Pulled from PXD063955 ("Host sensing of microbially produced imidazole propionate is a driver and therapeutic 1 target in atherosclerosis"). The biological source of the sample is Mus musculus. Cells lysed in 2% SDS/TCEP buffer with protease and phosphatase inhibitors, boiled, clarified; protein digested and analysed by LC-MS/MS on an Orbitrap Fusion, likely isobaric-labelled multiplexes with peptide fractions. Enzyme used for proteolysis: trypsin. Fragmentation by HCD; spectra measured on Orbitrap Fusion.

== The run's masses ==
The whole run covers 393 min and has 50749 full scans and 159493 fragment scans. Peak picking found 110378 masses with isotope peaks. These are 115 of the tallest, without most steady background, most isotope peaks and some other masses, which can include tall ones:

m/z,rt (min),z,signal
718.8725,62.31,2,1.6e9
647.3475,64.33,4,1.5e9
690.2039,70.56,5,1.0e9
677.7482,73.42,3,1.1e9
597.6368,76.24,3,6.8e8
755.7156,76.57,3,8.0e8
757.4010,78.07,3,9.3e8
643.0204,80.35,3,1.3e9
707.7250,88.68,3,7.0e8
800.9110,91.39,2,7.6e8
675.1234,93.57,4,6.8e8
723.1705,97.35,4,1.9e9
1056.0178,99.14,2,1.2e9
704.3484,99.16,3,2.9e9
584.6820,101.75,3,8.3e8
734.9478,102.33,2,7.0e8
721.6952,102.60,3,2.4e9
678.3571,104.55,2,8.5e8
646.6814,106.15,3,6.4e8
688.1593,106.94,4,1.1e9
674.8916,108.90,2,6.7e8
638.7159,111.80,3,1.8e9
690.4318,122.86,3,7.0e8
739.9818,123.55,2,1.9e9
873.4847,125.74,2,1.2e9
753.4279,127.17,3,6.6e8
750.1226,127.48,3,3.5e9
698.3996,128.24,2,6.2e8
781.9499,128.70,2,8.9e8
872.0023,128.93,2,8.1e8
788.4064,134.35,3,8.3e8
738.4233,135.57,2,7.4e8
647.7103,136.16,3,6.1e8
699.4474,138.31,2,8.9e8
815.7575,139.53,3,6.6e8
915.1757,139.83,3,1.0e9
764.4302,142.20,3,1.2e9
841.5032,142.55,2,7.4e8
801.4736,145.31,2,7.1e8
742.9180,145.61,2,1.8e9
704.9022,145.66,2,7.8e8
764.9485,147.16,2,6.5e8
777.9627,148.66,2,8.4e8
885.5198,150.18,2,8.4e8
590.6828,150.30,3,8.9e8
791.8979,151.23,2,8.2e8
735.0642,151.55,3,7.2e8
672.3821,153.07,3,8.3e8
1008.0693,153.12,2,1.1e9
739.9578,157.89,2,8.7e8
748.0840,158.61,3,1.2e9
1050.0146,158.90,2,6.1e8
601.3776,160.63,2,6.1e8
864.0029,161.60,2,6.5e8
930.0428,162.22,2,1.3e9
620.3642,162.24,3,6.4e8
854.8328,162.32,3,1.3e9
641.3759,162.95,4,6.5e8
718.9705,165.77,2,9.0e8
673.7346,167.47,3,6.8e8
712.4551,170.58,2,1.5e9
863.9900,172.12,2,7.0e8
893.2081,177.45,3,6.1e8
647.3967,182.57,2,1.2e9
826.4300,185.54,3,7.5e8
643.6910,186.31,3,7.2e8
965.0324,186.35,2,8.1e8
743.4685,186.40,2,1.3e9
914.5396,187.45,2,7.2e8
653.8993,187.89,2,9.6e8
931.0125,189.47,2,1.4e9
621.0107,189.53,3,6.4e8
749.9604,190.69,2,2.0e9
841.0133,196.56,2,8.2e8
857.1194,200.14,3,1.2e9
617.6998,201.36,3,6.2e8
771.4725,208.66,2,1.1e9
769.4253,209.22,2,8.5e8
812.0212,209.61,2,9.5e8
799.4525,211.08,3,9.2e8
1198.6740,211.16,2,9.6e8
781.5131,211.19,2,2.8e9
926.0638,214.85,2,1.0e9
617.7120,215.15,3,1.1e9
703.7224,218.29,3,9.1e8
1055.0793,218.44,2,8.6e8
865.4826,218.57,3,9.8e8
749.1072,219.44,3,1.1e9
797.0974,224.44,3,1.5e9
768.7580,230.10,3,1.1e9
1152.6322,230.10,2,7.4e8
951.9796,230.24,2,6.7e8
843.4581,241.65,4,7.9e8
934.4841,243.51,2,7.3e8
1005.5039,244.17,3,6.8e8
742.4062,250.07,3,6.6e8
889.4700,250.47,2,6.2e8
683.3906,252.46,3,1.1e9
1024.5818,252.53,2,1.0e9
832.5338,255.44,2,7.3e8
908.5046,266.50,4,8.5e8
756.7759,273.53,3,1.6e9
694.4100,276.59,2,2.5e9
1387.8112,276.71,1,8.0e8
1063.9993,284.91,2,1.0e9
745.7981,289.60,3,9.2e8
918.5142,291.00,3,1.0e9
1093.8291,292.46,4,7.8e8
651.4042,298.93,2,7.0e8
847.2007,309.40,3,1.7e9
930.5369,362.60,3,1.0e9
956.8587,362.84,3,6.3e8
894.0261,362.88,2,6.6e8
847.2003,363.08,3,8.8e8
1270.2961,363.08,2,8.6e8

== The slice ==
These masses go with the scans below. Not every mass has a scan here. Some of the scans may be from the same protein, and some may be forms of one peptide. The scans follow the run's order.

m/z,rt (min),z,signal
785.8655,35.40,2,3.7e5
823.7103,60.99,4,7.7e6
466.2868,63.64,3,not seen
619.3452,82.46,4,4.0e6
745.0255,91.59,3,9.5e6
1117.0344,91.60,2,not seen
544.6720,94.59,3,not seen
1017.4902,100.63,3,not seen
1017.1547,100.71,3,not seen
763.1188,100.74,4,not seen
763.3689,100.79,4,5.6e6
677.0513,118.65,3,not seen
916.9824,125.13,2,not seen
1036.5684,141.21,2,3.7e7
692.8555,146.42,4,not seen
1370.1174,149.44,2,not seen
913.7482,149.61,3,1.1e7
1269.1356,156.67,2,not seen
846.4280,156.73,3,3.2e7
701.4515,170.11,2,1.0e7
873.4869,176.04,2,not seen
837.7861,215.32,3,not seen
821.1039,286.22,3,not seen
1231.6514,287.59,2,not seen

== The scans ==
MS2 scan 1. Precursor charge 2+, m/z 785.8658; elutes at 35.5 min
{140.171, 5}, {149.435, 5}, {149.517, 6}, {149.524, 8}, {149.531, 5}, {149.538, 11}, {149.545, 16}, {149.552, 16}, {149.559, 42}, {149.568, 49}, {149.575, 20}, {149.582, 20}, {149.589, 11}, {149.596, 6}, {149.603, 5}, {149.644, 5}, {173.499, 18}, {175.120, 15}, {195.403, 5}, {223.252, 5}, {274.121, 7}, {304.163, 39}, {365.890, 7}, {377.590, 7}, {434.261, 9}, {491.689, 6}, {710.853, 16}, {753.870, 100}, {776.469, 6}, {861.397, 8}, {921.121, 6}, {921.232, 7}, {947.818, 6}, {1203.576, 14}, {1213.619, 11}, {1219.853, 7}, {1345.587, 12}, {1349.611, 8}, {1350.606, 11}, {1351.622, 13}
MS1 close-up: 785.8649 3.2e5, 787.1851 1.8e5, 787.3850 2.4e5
Ranked matches: unknown

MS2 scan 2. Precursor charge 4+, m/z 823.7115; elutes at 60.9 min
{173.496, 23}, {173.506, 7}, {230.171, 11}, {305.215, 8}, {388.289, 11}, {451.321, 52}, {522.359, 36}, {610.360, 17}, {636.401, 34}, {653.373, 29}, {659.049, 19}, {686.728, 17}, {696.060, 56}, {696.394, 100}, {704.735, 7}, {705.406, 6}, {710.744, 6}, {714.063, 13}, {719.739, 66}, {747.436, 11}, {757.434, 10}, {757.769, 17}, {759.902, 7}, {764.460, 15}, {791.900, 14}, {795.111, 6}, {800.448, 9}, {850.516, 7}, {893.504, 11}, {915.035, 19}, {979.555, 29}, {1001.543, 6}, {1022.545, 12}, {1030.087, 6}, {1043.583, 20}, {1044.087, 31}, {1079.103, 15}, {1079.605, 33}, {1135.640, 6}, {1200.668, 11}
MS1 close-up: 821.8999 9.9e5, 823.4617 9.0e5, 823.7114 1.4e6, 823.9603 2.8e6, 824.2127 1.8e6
Ranked matches:
#1 [TMTpro]-K[TMTpro]K[TMTpro]EENSAEEQALEEQNAK[TMTpro] | 99%
Peak identities: 305.215 is cleaved tag, 451.321 is y1, 522.359 is y2, 610.360 is b8^3, 636.401 is y3, 653.373 is b9^3, 696.060 is b10^3, 696.394 is b10^3 isotope, 719.739 is b11^3, 747.436 is y4-17, 757.434 is b12^3, 757.769 is b12^3 isotope, 764.460 is y4, 800.448 is b13^3, 850.516 is b7^2, 893.504 is y5, 915.035 is b8^2, 979.555 is b9^2, 1022.545 is y6, 1043.583 is b10^2, 1044.087 is b10^2 isotope, 1079.103 is b11^2, 1079.605 is b11^2 isotope, 1135.640 is y7

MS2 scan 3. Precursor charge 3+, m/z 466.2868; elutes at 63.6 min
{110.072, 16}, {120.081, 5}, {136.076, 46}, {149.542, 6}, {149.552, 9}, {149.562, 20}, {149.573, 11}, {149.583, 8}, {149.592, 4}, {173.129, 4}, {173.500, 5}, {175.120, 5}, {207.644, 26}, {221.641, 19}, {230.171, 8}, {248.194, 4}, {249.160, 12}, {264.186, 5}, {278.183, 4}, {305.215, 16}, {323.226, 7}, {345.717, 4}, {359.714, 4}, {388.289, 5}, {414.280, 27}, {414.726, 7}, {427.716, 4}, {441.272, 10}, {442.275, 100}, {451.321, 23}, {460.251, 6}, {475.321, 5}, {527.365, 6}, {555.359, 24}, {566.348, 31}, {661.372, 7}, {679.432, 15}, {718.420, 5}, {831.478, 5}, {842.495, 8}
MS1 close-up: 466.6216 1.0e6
Ranked matches:
#1 NTLIIYLDK[TMTpro] | 90%
Peak identities: 136.076 is imm(Y), 305.215 is cleaved tag, 442.275 is b4, 451.321 is y1, 555.359 is b5, 566.348 is y2, 679.432 is y3, 718.420 is b6, 842.495 is y4

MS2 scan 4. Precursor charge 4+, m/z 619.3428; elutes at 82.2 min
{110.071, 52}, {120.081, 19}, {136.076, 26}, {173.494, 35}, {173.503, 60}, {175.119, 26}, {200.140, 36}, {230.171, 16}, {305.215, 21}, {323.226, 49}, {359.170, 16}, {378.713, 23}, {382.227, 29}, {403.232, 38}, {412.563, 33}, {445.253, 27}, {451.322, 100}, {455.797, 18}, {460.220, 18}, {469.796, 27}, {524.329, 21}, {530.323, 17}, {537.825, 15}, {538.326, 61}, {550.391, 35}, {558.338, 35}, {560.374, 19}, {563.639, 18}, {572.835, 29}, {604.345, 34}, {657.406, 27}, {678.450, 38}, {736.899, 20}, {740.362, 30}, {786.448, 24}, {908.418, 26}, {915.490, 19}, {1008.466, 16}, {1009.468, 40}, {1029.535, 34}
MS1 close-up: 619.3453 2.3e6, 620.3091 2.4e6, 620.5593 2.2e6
Ranked matches: no confident match

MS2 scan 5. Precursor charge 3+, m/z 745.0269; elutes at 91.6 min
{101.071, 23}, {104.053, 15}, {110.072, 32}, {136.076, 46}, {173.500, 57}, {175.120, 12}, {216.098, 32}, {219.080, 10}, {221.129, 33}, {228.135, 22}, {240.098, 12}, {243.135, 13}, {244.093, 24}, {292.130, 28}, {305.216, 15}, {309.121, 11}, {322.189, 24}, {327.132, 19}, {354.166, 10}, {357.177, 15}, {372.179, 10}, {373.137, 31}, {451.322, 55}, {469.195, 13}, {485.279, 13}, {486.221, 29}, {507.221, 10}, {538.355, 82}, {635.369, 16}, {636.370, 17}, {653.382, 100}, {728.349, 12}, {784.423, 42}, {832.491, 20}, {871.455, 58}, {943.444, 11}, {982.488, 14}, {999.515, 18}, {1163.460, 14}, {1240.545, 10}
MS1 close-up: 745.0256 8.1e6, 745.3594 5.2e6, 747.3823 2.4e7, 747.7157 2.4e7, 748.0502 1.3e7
Ranked matches:
#1 INEELESQYQQSMDSK[TMTpro] | 99%
Peak identities: 101.071 is imm(Q), 104.053 is imm(M), 136.076 is imm(Y), 216.098 is internal SQ, 219.080 is internal SM, 228.135 is b2, 243.135 is internal EL, 244.093 is internal NE, 292.130 is internal QY, 305.216 is cleaved tag, 354.166 is internal EEL-18, 357.177 is b3, 372.179 is internal EEL, 373.137 is internal NEE, 451.322 is y1, 469.195 is b4-17, 486.221 is b4, 507.221 is internal SQYQ, 538.355 is y2, 635.369 is y3-18, 653.382 is y3, 728.349 is b6, 784.423 is y4, 871.455 is y5, 943.444 is b8, 982.488 is y6-17, 999.515 is y6

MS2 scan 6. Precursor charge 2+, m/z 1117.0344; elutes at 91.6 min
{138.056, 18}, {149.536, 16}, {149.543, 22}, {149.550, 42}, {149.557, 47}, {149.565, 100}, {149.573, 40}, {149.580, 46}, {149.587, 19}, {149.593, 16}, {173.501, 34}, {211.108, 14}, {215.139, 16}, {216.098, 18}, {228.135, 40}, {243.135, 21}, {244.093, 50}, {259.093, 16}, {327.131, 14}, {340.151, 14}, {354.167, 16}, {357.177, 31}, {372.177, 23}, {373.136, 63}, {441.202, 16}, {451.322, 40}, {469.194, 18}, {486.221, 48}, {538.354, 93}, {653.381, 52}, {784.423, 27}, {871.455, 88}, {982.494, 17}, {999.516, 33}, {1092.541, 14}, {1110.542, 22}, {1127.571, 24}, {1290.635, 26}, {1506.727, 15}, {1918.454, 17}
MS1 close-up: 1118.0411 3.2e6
The same neutral mass as scan 5, at another charge and at about the same time. Recurring here: that scan's b3, b4, y1, y2, y3, y4, y5 and y6.
Ranked matches:
#1 INEELESQYQQSMDSK[TMTpro] | 99%
Peak identities: 211.108 is b2-17, 215.139 is internal EL-28, 216.098 is internal SQ, 228.135 is b2, 243.135 is internal EL, 244.093 is internal NE, 259.093 is internal EE, 340.151 is b3-17, 354.167 is internal EEL-18, 357.177 is b3, 372.177 is internal EEL, 373.136 is internal NEE, 451.322 is y1, 469.194 is b4-17, 486.221 is b4, 538.354 is y2, 653.381 is y3, 784.423 is y4, 871.455 is y5, 982.494 is y6-17, 999.516 is y6, 1110.542 is y7-17, 1127.571 is y7, 1290.635 is y8

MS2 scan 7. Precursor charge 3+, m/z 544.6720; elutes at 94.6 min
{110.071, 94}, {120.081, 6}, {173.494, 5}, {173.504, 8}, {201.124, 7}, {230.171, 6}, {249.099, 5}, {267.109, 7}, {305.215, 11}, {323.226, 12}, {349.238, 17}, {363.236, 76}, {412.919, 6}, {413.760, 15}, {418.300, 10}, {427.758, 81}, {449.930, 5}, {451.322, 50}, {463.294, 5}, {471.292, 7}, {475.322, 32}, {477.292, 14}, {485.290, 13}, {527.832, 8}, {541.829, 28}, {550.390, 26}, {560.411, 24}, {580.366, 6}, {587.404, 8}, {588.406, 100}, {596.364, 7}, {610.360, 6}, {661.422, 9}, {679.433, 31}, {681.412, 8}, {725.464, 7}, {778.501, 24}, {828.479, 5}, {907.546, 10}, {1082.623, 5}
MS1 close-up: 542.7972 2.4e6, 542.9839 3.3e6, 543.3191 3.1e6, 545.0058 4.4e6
Ranked matches:
#1 [TMTpro]-IGLHEVEVK[TMTpro] | 99%
Peak identities: 110.071 is imm(H), 249.099 is internal HE-18, 267.109 is internal HE, 305.215 is cleaved tag, 363.236 is b4^2, 418.300 is b1, 427.758 is b5^2, 451.322 is y1, 475.322 is b2, 477.292 is b6^2, 550.390 is y2, 560.411 is a3, 588.406 is b3, 661.422 is y3-18, 679.433 is y3, 725.464 is b4, 778.501 is y4, 907.546 is y5, 1082.623 is b7

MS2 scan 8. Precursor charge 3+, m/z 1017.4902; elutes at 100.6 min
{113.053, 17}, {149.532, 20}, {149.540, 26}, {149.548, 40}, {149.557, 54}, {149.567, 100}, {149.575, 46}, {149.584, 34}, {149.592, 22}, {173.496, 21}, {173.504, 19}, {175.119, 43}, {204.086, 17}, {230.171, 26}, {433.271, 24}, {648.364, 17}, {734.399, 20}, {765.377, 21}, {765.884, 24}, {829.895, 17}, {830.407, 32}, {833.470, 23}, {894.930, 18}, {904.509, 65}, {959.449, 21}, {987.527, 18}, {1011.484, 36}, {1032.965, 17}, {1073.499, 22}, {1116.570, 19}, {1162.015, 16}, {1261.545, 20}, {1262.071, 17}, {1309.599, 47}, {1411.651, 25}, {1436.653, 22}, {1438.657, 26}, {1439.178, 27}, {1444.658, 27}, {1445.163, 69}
Ranked matches:
#1 [TMTpro]-QSQQEVEEEEREEEEEAQIIQ[Deamidated]R | 60%
#2 [TMTpro]-QSQQEVEEEEREEEEEAQ[Deamidated]IIQR | 30%
The peaks do not settle the modification site.
Peak identities under the best match: 175.119 is y1, 433.271 is b1, 648.364 is b3, 765.884 is y12^2, 829.895 is b11-18^2, 830.407 is y13^2, 894.930 is y14^2, 959.449 is y15^2, 987.527 is y8, 1011.484 is precursor-18^3, 1073.499 is y17^2, 1116.570 is y9, 1309.599 is y21^2, 1438.657 is b21^2

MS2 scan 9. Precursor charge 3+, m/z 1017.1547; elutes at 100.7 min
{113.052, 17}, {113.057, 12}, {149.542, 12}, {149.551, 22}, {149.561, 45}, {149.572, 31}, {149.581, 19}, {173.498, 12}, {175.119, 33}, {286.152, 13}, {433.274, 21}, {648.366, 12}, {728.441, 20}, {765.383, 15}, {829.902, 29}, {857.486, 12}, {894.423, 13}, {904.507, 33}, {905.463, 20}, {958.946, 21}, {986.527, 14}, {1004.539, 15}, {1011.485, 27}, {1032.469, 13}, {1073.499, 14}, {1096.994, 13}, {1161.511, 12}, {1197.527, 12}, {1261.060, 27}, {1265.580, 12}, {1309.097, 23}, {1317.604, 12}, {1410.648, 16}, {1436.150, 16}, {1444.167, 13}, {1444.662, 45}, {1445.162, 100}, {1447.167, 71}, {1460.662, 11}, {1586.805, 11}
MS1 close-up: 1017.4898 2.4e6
Ranked matches:
#1 [TMTpro]-QSQQEVEEEEREEEEEAQIIQR | 99%
Peak identities: 175.119 is y1, 286.152 is y2-17, 433.274 is b1, 648.366 is b3, 728.441 is y6, 765.383 is y12^2, 829.902 is y13^2, 857.486 is y7, 894.423 is y14^2, 905.463 is b5, 958.946 is y15^2, 986.527 is y8, 1004.539 is b6, 1011.485 is precursor-17^3, 1032.469 is b14^2, 1096.994 is b15^2, 1161.511 is b16^2, 1261.060 is b18^2, 1265.580 is y20^2, 1309.097 is y21^2, 1317.604 is b19^2

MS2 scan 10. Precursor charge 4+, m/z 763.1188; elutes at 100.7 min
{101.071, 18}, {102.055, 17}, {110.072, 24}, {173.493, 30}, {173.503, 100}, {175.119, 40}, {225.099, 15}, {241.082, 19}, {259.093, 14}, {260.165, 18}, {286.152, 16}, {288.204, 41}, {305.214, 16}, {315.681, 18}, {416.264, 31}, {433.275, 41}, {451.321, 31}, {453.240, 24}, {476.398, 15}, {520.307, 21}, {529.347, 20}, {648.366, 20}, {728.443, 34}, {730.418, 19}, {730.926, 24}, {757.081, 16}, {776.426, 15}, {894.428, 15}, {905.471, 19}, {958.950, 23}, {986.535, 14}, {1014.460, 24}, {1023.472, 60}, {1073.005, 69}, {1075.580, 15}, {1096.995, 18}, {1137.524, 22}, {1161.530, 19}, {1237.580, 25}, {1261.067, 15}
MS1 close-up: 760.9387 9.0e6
The same neutral mass as scan 9, at another charge and at about the same time. The peaks in common include that scan's b5, b15^2, b18^2, y1, y6, y8, y14^2 and y15^2.
Ranked matches:
#1 [TMTpro]-QSQQEVEEEEREEEEEAQIIQR | 99%
Peak identities: 101.071 is imm(Q), 102.055 is imm(E), 175.119 is y1, 241.082 is internal EE-18, 259.093 is internal EE, 286.152 is y2-17, 305.214 is cleaved tag, 416.264 is y3, 433.275 is b1, 520.307 is b2, 529.347 is y4, 648.366 is b3, 728.443 is y6, 776.426 is b4, 894.428 is y14^2, 905.471 is b5, 958.950 is y15^2, 986.535 is y8, 1014.460 is y16-18^2, 1023.472 is y16^2, 1073.005 is y17^2, 1096.995 is b15^2, 1137.524 is y18^2, 1261.067 is b18^2

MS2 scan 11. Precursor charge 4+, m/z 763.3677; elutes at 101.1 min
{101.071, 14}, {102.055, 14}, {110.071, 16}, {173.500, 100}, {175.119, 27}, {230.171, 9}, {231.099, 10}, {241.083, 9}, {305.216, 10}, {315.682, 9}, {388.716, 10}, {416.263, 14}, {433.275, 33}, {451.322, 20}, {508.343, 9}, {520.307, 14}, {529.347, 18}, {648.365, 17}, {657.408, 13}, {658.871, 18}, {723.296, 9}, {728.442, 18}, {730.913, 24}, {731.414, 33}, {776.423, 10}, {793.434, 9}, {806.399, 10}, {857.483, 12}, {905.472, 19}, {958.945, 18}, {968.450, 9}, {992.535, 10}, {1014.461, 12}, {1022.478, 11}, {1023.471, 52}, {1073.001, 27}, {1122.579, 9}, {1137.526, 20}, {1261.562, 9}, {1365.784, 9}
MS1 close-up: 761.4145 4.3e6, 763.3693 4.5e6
Ranked matches:
#1 [TMTpro]-QSQQEVEEEEREEEEEAQIIQR isolated at M+1 | 99%
Peak identities: 101.071 is imm(Q), 102.055 is imm(E), 175.119 is y1, 305.216 is cleaved tag, 416.263 is y3, 433.275 is b1, 520.307 is b2, 529.347 is y4, 648.365 is b3, 657.408 is y5, 728.442 is y6, 776.423 is b4, 857.483 is y7, 905.472 is b5, 958.945 is y15^2, 1014.461 is y16-18^2, 1023.471 is y16^2, 1073.001 is y17^2, 1137.526 is y18^2

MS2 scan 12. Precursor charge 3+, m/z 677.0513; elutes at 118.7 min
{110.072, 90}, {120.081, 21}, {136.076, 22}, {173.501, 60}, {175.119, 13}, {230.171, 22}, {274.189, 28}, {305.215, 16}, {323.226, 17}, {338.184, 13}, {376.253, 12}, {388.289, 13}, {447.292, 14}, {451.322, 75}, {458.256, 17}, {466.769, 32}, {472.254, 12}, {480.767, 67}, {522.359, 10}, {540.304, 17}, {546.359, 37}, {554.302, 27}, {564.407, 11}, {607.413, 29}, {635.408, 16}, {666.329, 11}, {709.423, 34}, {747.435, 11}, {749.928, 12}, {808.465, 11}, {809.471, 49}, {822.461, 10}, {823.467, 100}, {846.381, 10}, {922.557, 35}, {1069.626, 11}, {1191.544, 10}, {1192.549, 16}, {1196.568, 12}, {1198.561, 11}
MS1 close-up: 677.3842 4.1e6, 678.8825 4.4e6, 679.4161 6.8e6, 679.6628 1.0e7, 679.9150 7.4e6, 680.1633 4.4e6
Ranked matches:
#1 [TMTpro]-AAVYNHFISDGVK[TMTpro] | 99%
Peak identities: 110.072 is imm(H), 120.081 is imm(F), 136.076 is imm(Y), 305.215 is cleaved tag, 376.253 is b1, 447.292 is b2, 451.322 is y1, 472.254 is b6-17^2, 480.767 is b6^2, 546.359 is b3, 554.302 is b7^2, 607.413 is y3, 709.423 is b4, 809.471 is y5, 823.467 is b5, 922.557 is y6, 1069.626 is y7

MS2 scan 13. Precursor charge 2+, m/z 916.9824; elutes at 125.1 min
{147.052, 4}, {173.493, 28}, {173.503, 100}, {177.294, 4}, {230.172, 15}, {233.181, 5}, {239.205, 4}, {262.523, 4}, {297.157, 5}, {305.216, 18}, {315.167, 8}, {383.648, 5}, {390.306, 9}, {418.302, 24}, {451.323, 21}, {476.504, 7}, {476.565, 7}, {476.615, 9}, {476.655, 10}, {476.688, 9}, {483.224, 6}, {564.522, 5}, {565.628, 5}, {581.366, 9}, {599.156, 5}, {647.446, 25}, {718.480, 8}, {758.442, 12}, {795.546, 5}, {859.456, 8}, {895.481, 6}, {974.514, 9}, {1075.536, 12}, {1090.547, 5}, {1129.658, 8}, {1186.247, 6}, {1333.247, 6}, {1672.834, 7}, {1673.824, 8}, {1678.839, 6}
Ranked matches:
#1 [TMTpro]-LYYDTDYGSK[TMTpro] | 99%
Peak identities: 305.216 is cleaved tag, 390.306 is a1, 418.302 is b1, 451.323 is y1, 581.366 is b2, 758.442 is y4, 859.456 is b4, 974.514 is y6, 1075.536 is b6

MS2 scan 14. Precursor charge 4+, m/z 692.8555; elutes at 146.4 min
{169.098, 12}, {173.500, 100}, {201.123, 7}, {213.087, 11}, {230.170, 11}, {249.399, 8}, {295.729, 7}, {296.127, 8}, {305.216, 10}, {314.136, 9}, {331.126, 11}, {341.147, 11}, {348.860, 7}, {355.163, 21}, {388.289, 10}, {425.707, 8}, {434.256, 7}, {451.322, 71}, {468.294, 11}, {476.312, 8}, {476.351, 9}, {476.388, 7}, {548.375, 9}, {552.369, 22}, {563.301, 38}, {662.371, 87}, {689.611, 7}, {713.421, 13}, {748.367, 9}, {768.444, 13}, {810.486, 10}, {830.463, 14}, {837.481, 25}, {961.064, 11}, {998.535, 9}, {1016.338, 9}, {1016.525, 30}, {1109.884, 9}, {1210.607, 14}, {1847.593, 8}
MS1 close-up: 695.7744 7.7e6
Ranked matches:
#1 [TMTpro]-EEVPAADLSDQVPDTESETK[TMTpro] | 99%
Peak identities: 169.098 is internal PA, 201.123 is internal LS, 213.087 is internal PD, 296.127 is internal PDT-18, 305.216 is cleaved tag, 314.136 is internal PDT, 331.126 is internal SDQ, 355.163 is internal PAAD, 434.256 is b1, 451.322 is y1, 552.369 is y2, 563.301 is b2, 662.371 is b3, 768.444 is y4, 830.463 is b5, 998.535 is y6, 1016.525 is b7, 1210.607 is y8

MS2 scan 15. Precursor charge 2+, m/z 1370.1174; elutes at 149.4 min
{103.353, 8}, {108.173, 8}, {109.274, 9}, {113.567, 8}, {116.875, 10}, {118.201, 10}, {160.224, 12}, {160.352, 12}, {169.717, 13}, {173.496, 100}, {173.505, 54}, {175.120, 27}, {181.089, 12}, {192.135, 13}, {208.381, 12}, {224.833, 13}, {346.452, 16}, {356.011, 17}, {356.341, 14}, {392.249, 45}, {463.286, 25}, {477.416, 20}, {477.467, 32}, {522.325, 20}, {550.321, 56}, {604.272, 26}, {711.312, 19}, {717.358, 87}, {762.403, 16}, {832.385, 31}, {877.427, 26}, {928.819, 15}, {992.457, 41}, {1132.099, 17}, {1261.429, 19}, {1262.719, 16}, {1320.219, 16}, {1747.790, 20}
Ranked matches:
#1 [TMTpro]-SASPDDDLGSSNWEAADLGNEER | 90%
Peak identities: 175.120 is y1, 392.249 is b1, 463.286 is b2, 522.325 is a3, 550.321 is b3, 604.272 is y5, 717.358 is y6, 762.403 is b5, 832.385 is y7, 877.427 is b6, 992.457 is b7, 1747.790 is y16

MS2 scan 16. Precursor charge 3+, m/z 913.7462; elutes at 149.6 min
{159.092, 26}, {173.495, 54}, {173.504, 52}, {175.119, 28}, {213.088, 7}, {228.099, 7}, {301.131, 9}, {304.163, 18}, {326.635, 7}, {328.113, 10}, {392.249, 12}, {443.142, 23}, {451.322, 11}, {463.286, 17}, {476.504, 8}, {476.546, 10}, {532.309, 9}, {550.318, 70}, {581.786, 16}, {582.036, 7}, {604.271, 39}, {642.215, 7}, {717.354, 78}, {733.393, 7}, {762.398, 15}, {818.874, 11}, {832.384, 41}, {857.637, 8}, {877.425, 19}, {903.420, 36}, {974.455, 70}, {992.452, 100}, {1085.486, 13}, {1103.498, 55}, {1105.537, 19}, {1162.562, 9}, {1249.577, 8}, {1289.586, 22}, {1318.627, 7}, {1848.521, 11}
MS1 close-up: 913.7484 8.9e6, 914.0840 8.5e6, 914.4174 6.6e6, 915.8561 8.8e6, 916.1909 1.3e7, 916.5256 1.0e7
Same neutral mass as scan 15, in a different charge state and at about the same time. Recurring here: scan 15's b3, b5, b6, b7, y1, y5, y6 and y7.
Ranked matches:
#1 [TMTpro]-SASPDDDLGSSNWEAADLGNEER | 99%
Peak identities: 159.092 is imm(W), 175.119 is y1, 213.088 is internal PD, 301.131 is internal NW, 304.163 is y2, 328.113 is internal PDD, 392.249 is b1, 443.142 is internal PDDD, 463.286 is b2, 532.309 is b3-18, 550.318 is b3, 604.271 is y5, 717.354 is y6, 762.398 is b5, 832.384 is y7, 877.425 is b6, 903.420 is y8, 974.455 is y9, 992.452 is b7, 1085.486 is y10-18, 1103.498 is y10, 1105.537 is b8, 1162.562 is b9, 1289.586 is y11

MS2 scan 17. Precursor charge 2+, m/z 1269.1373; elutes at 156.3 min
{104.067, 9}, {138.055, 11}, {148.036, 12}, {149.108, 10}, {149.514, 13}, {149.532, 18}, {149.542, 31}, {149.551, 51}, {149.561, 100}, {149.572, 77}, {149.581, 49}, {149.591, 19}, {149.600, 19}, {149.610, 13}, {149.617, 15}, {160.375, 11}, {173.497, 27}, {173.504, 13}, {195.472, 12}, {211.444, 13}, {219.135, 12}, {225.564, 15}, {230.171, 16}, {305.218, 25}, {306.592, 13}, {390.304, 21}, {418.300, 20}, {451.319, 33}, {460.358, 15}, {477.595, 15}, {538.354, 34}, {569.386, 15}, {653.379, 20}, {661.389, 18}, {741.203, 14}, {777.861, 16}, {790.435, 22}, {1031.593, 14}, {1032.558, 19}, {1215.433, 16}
Relative to scan 5, this peptide measures about 304.20 Da heavier. Recurring here: that scan's y1, y2 and y3. Shifted by that mass: that scan's b3 to 661.389, b4 to 790.435, b6 to 1032.558.
Ranked matches:
#1 [TMTpro]-INEELESQYQQSMDSK[TMTpro] | 90%
Peak identities: 305.218 is cleaved tag, 390.304 is a1, 418.300 is b1, 451.319 is y1, 538.354 is y2, 653.379 is y3, 661.389 is b3, 790.435 is b4, 1032.558 is b6

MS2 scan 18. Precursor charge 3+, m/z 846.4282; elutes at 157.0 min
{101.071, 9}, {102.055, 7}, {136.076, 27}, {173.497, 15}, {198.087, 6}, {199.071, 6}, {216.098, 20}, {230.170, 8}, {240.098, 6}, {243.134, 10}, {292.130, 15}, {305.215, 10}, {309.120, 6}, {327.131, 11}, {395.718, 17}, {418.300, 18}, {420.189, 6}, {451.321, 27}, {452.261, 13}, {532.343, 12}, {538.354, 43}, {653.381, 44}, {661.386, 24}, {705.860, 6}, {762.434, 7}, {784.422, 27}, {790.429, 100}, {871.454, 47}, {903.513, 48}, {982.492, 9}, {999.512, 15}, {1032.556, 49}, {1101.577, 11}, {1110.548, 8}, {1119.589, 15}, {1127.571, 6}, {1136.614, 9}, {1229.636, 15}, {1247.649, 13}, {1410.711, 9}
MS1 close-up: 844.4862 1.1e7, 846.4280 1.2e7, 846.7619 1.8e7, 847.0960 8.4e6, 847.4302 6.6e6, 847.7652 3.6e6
The same neutral mass as scan 17, at another charge. Shared peaks include that scan's b1, b3, b4, b6, y1, y2 and y3.
Ranked matches:
#1 [TMTpro]-INEELESQYQQSMDSK[TMTpro] | 99%
Peak identities: 101.071 is imm(Q), 102.055 is imm(E), 136.076 is imm(Y), 198.087 is internal SQ-18, 216.098 is internal SQ, 243.134 is internal EL, 292.130 is internal QY, 305.215 is cleaved tag, 418.300 is b1, 420.189 is internal QYQ, 451.321 is y1, 532.343 is b2, 538.354 is y2, 653.381 is y3, 661.386 is b3, 762.434 is a4, 784.422 is y4, 790.429 is b4, 871.454 is y5, 903.513 is b5, 982.492 is y6-17, 999.512 is y6, 1032.556 is b6, 1101.577 is b7-18, 1110.548 is y7-17, 1119.589 is b7, 1127.571 is y7, 1229.636 is b8-18, 1247.649 is b8, 1410.711 is b9

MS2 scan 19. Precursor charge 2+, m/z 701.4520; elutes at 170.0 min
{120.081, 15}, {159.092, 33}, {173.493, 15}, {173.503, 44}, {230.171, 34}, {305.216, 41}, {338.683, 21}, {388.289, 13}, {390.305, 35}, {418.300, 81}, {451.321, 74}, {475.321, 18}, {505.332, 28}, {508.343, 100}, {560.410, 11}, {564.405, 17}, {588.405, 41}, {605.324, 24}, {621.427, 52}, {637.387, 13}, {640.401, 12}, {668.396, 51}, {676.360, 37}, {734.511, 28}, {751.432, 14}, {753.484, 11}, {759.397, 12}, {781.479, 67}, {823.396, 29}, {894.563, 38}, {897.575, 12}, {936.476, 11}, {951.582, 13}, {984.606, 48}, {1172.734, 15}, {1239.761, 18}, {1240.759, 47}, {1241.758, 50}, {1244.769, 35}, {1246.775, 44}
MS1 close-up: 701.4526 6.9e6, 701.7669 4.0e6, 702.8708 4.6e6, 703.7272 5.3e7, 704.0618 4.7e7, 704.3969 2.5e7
Ranked matches:
#1 [TMTpro]-ISYIIGK[TMTpro] | 99%
Peak identities: 305.216 is cleaved tag, 390.305 is a1, 418.300 is b1, 451.321 is y1, 505.332 is b2, 508.343 is y2, 621.427 is y3, 640.401 is a3, 668.396 is b3, 734.511 is y4, 753.484 is a4, 781.479 is b4, 894.563 is b5, 897.575 is y5, 951.582 is b6, 984.606 is y6

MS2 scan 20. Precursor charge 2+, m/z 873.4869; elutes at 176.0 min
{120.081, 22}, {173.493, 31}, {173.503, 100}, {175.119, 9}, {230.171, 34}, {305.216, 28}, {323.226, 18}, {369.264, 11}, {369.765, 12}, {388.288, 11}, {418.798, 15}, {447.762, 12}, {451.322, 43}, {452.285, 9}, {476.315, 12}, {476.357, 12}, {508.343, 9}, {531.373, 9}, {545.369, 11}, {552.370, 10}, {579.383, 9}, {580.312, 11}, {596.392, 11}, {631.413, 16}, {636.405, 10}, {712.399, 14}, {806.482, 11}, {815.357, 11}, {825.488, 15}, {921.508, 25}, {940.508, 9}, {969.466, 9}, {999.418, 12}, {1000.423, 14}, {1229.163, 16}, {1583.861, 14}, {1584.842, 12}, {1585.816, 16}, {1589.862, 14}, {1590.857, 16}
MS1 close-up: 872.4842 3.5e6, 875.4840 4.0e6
Ranked matches:
#1 [TMTpro]-GSMILDIC[Carbamidomethyl]TK[TMTpro] | 90%
Peak identities: 305.216 is cleaved tag, 451.322 is y1, 552.370 is y2, 580.312 is b3, 712.399 is y3, 806.482 is b5, 825.488 is y4, 921.508 is b6, 940.508 is y5

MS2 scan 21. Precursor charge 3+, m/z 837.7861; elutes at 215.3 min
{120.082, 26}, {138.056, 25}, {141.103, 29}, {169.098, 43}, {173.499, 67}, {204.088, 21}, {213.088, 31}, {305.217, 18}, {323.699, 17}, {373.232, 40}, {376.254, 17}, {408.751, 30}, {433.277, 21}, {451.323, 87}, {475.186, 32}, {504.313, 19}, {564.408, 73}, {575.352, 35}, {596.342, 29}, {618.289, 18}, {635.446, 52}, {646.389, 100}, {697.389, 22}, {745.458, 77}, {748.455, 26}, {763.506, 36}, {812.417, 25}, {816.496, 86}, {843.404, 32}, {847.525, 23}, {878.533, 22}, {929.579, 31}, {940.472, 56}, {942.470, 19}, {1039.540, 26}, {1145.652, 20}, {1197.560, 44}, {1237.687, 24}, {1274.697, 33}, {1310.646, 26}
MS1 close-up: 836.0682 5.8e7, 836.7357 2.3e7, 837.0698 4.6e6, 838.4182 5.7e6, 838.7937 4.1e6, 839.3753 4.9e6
Ranked matches:
#1 [TMTpro]-QAAAVALTDEPDFDGAALK[TMTpro] | 90%
Peak identities: 120.082 is imm(F), 213.088 is internal PD, 305.217 is cleaved tag, 433.277 is b1, 451.323 is y1, 475.186 is internal PDFD, 504.313 is b2, 564.408 is y2, 575.352 is b3, 635.446 is y3, 646.389 is b4, 745.458 is b5, 763.506 is y5, 816.496 is b6, 878.533 is y6, 929.579 is b7, 1145.652 is b9, 1237.687 is y9, 1274.697 is b10
Apparently also in the isolation window: [TMTpro]-AGYTDQVVIGM[Oxidation]DVAASEFYR (3+), giving 596.342 is b3, 697.389 is b4, 812.417 is b5, 843.404 is y7, 940.472 is b6, 942.470 is y8, 1039.540 is b7

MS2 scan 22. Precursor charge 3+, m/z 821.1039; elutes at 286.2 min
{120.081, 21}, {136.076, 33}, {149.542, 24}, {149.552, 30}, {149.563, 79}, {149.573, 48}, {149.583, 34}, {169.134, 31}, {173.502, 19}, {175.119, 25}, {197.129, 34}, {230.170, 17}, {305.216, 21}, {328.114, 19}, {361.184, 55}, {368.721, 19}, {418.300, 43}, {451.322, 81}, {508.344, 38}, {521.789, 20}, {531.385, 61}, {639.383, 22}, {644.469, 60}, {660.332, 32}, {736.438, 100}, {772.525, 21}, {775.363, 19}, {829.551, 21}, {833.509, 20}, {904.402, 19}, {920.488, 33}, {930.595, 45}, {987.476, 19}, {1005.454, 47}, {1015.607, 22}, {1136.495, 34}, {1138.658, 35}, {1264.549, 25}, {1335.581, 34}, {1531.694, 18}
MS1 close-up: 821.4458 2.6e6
Ranked matches:
#1 [TMTpro]-ILLQGTPVAQMTEDAIDGER | 99%
Peak identities: 169.134 is internal PV-28, 175.119 is y1, 197.129 is internal PV, 305.216 is cleaved tag, 361.184 is y3, 418.300 is b1, 531.385 is b2, 644.469 is b3, 660.332 is y6, 772.525 is b4, 775.363 is y7, 829.551 is b5, 904.402 is y8, 930.595 is b6, 1005.454 is y9, 1136.495 is y10, 1264.549 is y11, 1335.581 is y12, 1531.694 is y14

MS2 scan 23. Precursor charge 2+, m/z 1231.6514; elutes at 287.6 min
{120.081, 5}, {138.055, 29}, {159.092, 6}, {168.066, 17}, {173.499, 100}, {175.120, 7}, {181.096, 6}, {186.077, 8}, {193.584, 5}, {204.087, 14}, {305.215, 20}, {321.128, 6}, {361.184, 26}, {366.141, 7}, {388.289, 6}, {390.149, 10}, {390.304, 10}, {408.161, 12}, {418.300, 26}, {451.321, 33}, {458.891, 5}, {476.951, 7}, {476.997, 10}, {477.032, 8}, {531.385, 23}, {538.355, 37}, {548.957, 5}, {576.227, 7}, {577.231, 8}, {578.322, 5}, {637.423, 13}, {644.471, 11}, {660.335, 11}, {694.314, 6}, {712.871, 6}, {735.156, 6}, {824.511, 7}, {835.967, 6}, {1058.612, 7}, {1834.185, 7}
Ranked matches:
#1 [TMTpro]-ILLQGTPVAQMTEDAIDGER isolated at M+1 | 90%
Peak identities: 175.120 is y1, 305.215 is cleaved tag, 361.184 is y3, 390.304 is a1, 418.300 is b1, 531.385 is b2, 644.471 is b3, 660.335 is y6

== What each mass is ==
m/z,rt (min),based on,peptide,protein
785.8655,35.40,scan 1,unassigned,-
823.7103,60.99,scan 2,[TMTpro]-K[TMTpro]K[TMTpro]EENSAEEQALEEQNAK[TMTpro],Utp3
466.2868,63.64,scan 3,NTLIIYLDK[TMTpro],"C3 of Bos taurus, a contaminant"
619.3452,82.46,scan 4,unassigned,-
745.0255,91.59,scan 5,INEELESQYQQSMDSK[TMTpro],Smap
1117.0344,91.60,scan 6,INEELESQYQQSMDSK[TMTpro],Smap
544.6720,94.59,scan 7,[TMTpro]-IGLHEVEVK[TMTpro],"C3 of Bos taurus, a contaminant"
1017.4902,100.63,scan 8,[TMTpro]-QSQQEVEEEEREEEEEAQIIQ[Deamidated]R (site uncertain),Utp3
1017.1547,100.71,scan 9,[TMTpro]-QSQQEVEEEEREEEEEAQIIQR,Utp3
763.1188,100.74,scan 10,[TMTpro]-QSQQEVEEEEREEEEEAQIIQR,Utp3
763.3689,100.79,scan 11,[TMTpro]-QSQQEVEEEEREEEEEAQIIQR isolated at M+1,Utp3
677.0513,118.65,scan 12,[TMTpro]-AAVYNHFISDGVK[TMTpro],"C3 of Bos taurus, a contaminant"
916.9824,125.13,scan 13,[TMTpro]-LYYDTDYGSK[TMTpro],Utp3
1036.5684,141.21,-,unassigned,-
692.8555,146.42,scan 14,[TMTpro]-EEVPAADLSDQVPDTESETK[TMTpro],"C3 of Bos taurus, a contaminant"
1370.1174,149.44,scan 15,[TMTpro]-SASPDDDLGSSNWEAADLGNEER,Smap
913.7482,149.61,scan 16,[TMTpro]-SASPDDDLGSSNWEAADLGNEER,Smap
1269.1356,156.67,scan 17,[TMTpro]-INEELESQYQQSMDSK[TMTpro],Smap
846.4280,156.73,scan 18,[TMTpro]-INEELESQYQQSMDSK[TMTpro],Smap
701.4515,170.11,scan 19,[TMTpro]-ISYIIGK[TMTpro],"C3 of Bos taurus, a contaminant"
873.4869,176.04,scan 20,[TMTpro]-GSMILDIC[Carbamidomethyl]TK[TMTpro],"C3 of Bos taurus, a contaminant"
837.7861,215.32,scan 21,[TMTpro]-QAAAVALTDEPDFDGAALK[TMTpro],Utp3
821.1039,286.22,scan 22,[TMTpro]-ILLQGTPVAQMTEDAIDGER,"C3 of Bos taurus, a contaminant"
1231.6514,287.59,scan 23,[TMTpro]-ILLQGTPVAQMTEDAIDGER isolated at M+1,"C3 of Bos taurus, a contaminant"

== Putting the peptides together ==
- Scans 2, 8, 9, 10, 11, 13 and 21: 4 peptides of Something about silencing protein 10 (Utp3, Q9JI13). These scans cover residues 131-140, 145-166, 349-367 and 381-398 of its 469 residues.
- Scans 3, 7, 12, 14, 19, 20, 22 and 23: 7 peptides of Complement C3 (C3, Q2UVX4, Bos taurus), a common contaminant. These scans cover residues 904-925, 959-998, 1381-1390, 1440-1448 and 1616-1622 of its 1661 residues.
- Scans 5, 6, 15, 16, 17 and 18: 2 peptides of Small acidic protein (Smap, Q9R0P4). These scans cover residues 15-37 and 76-91 of its 181 residues.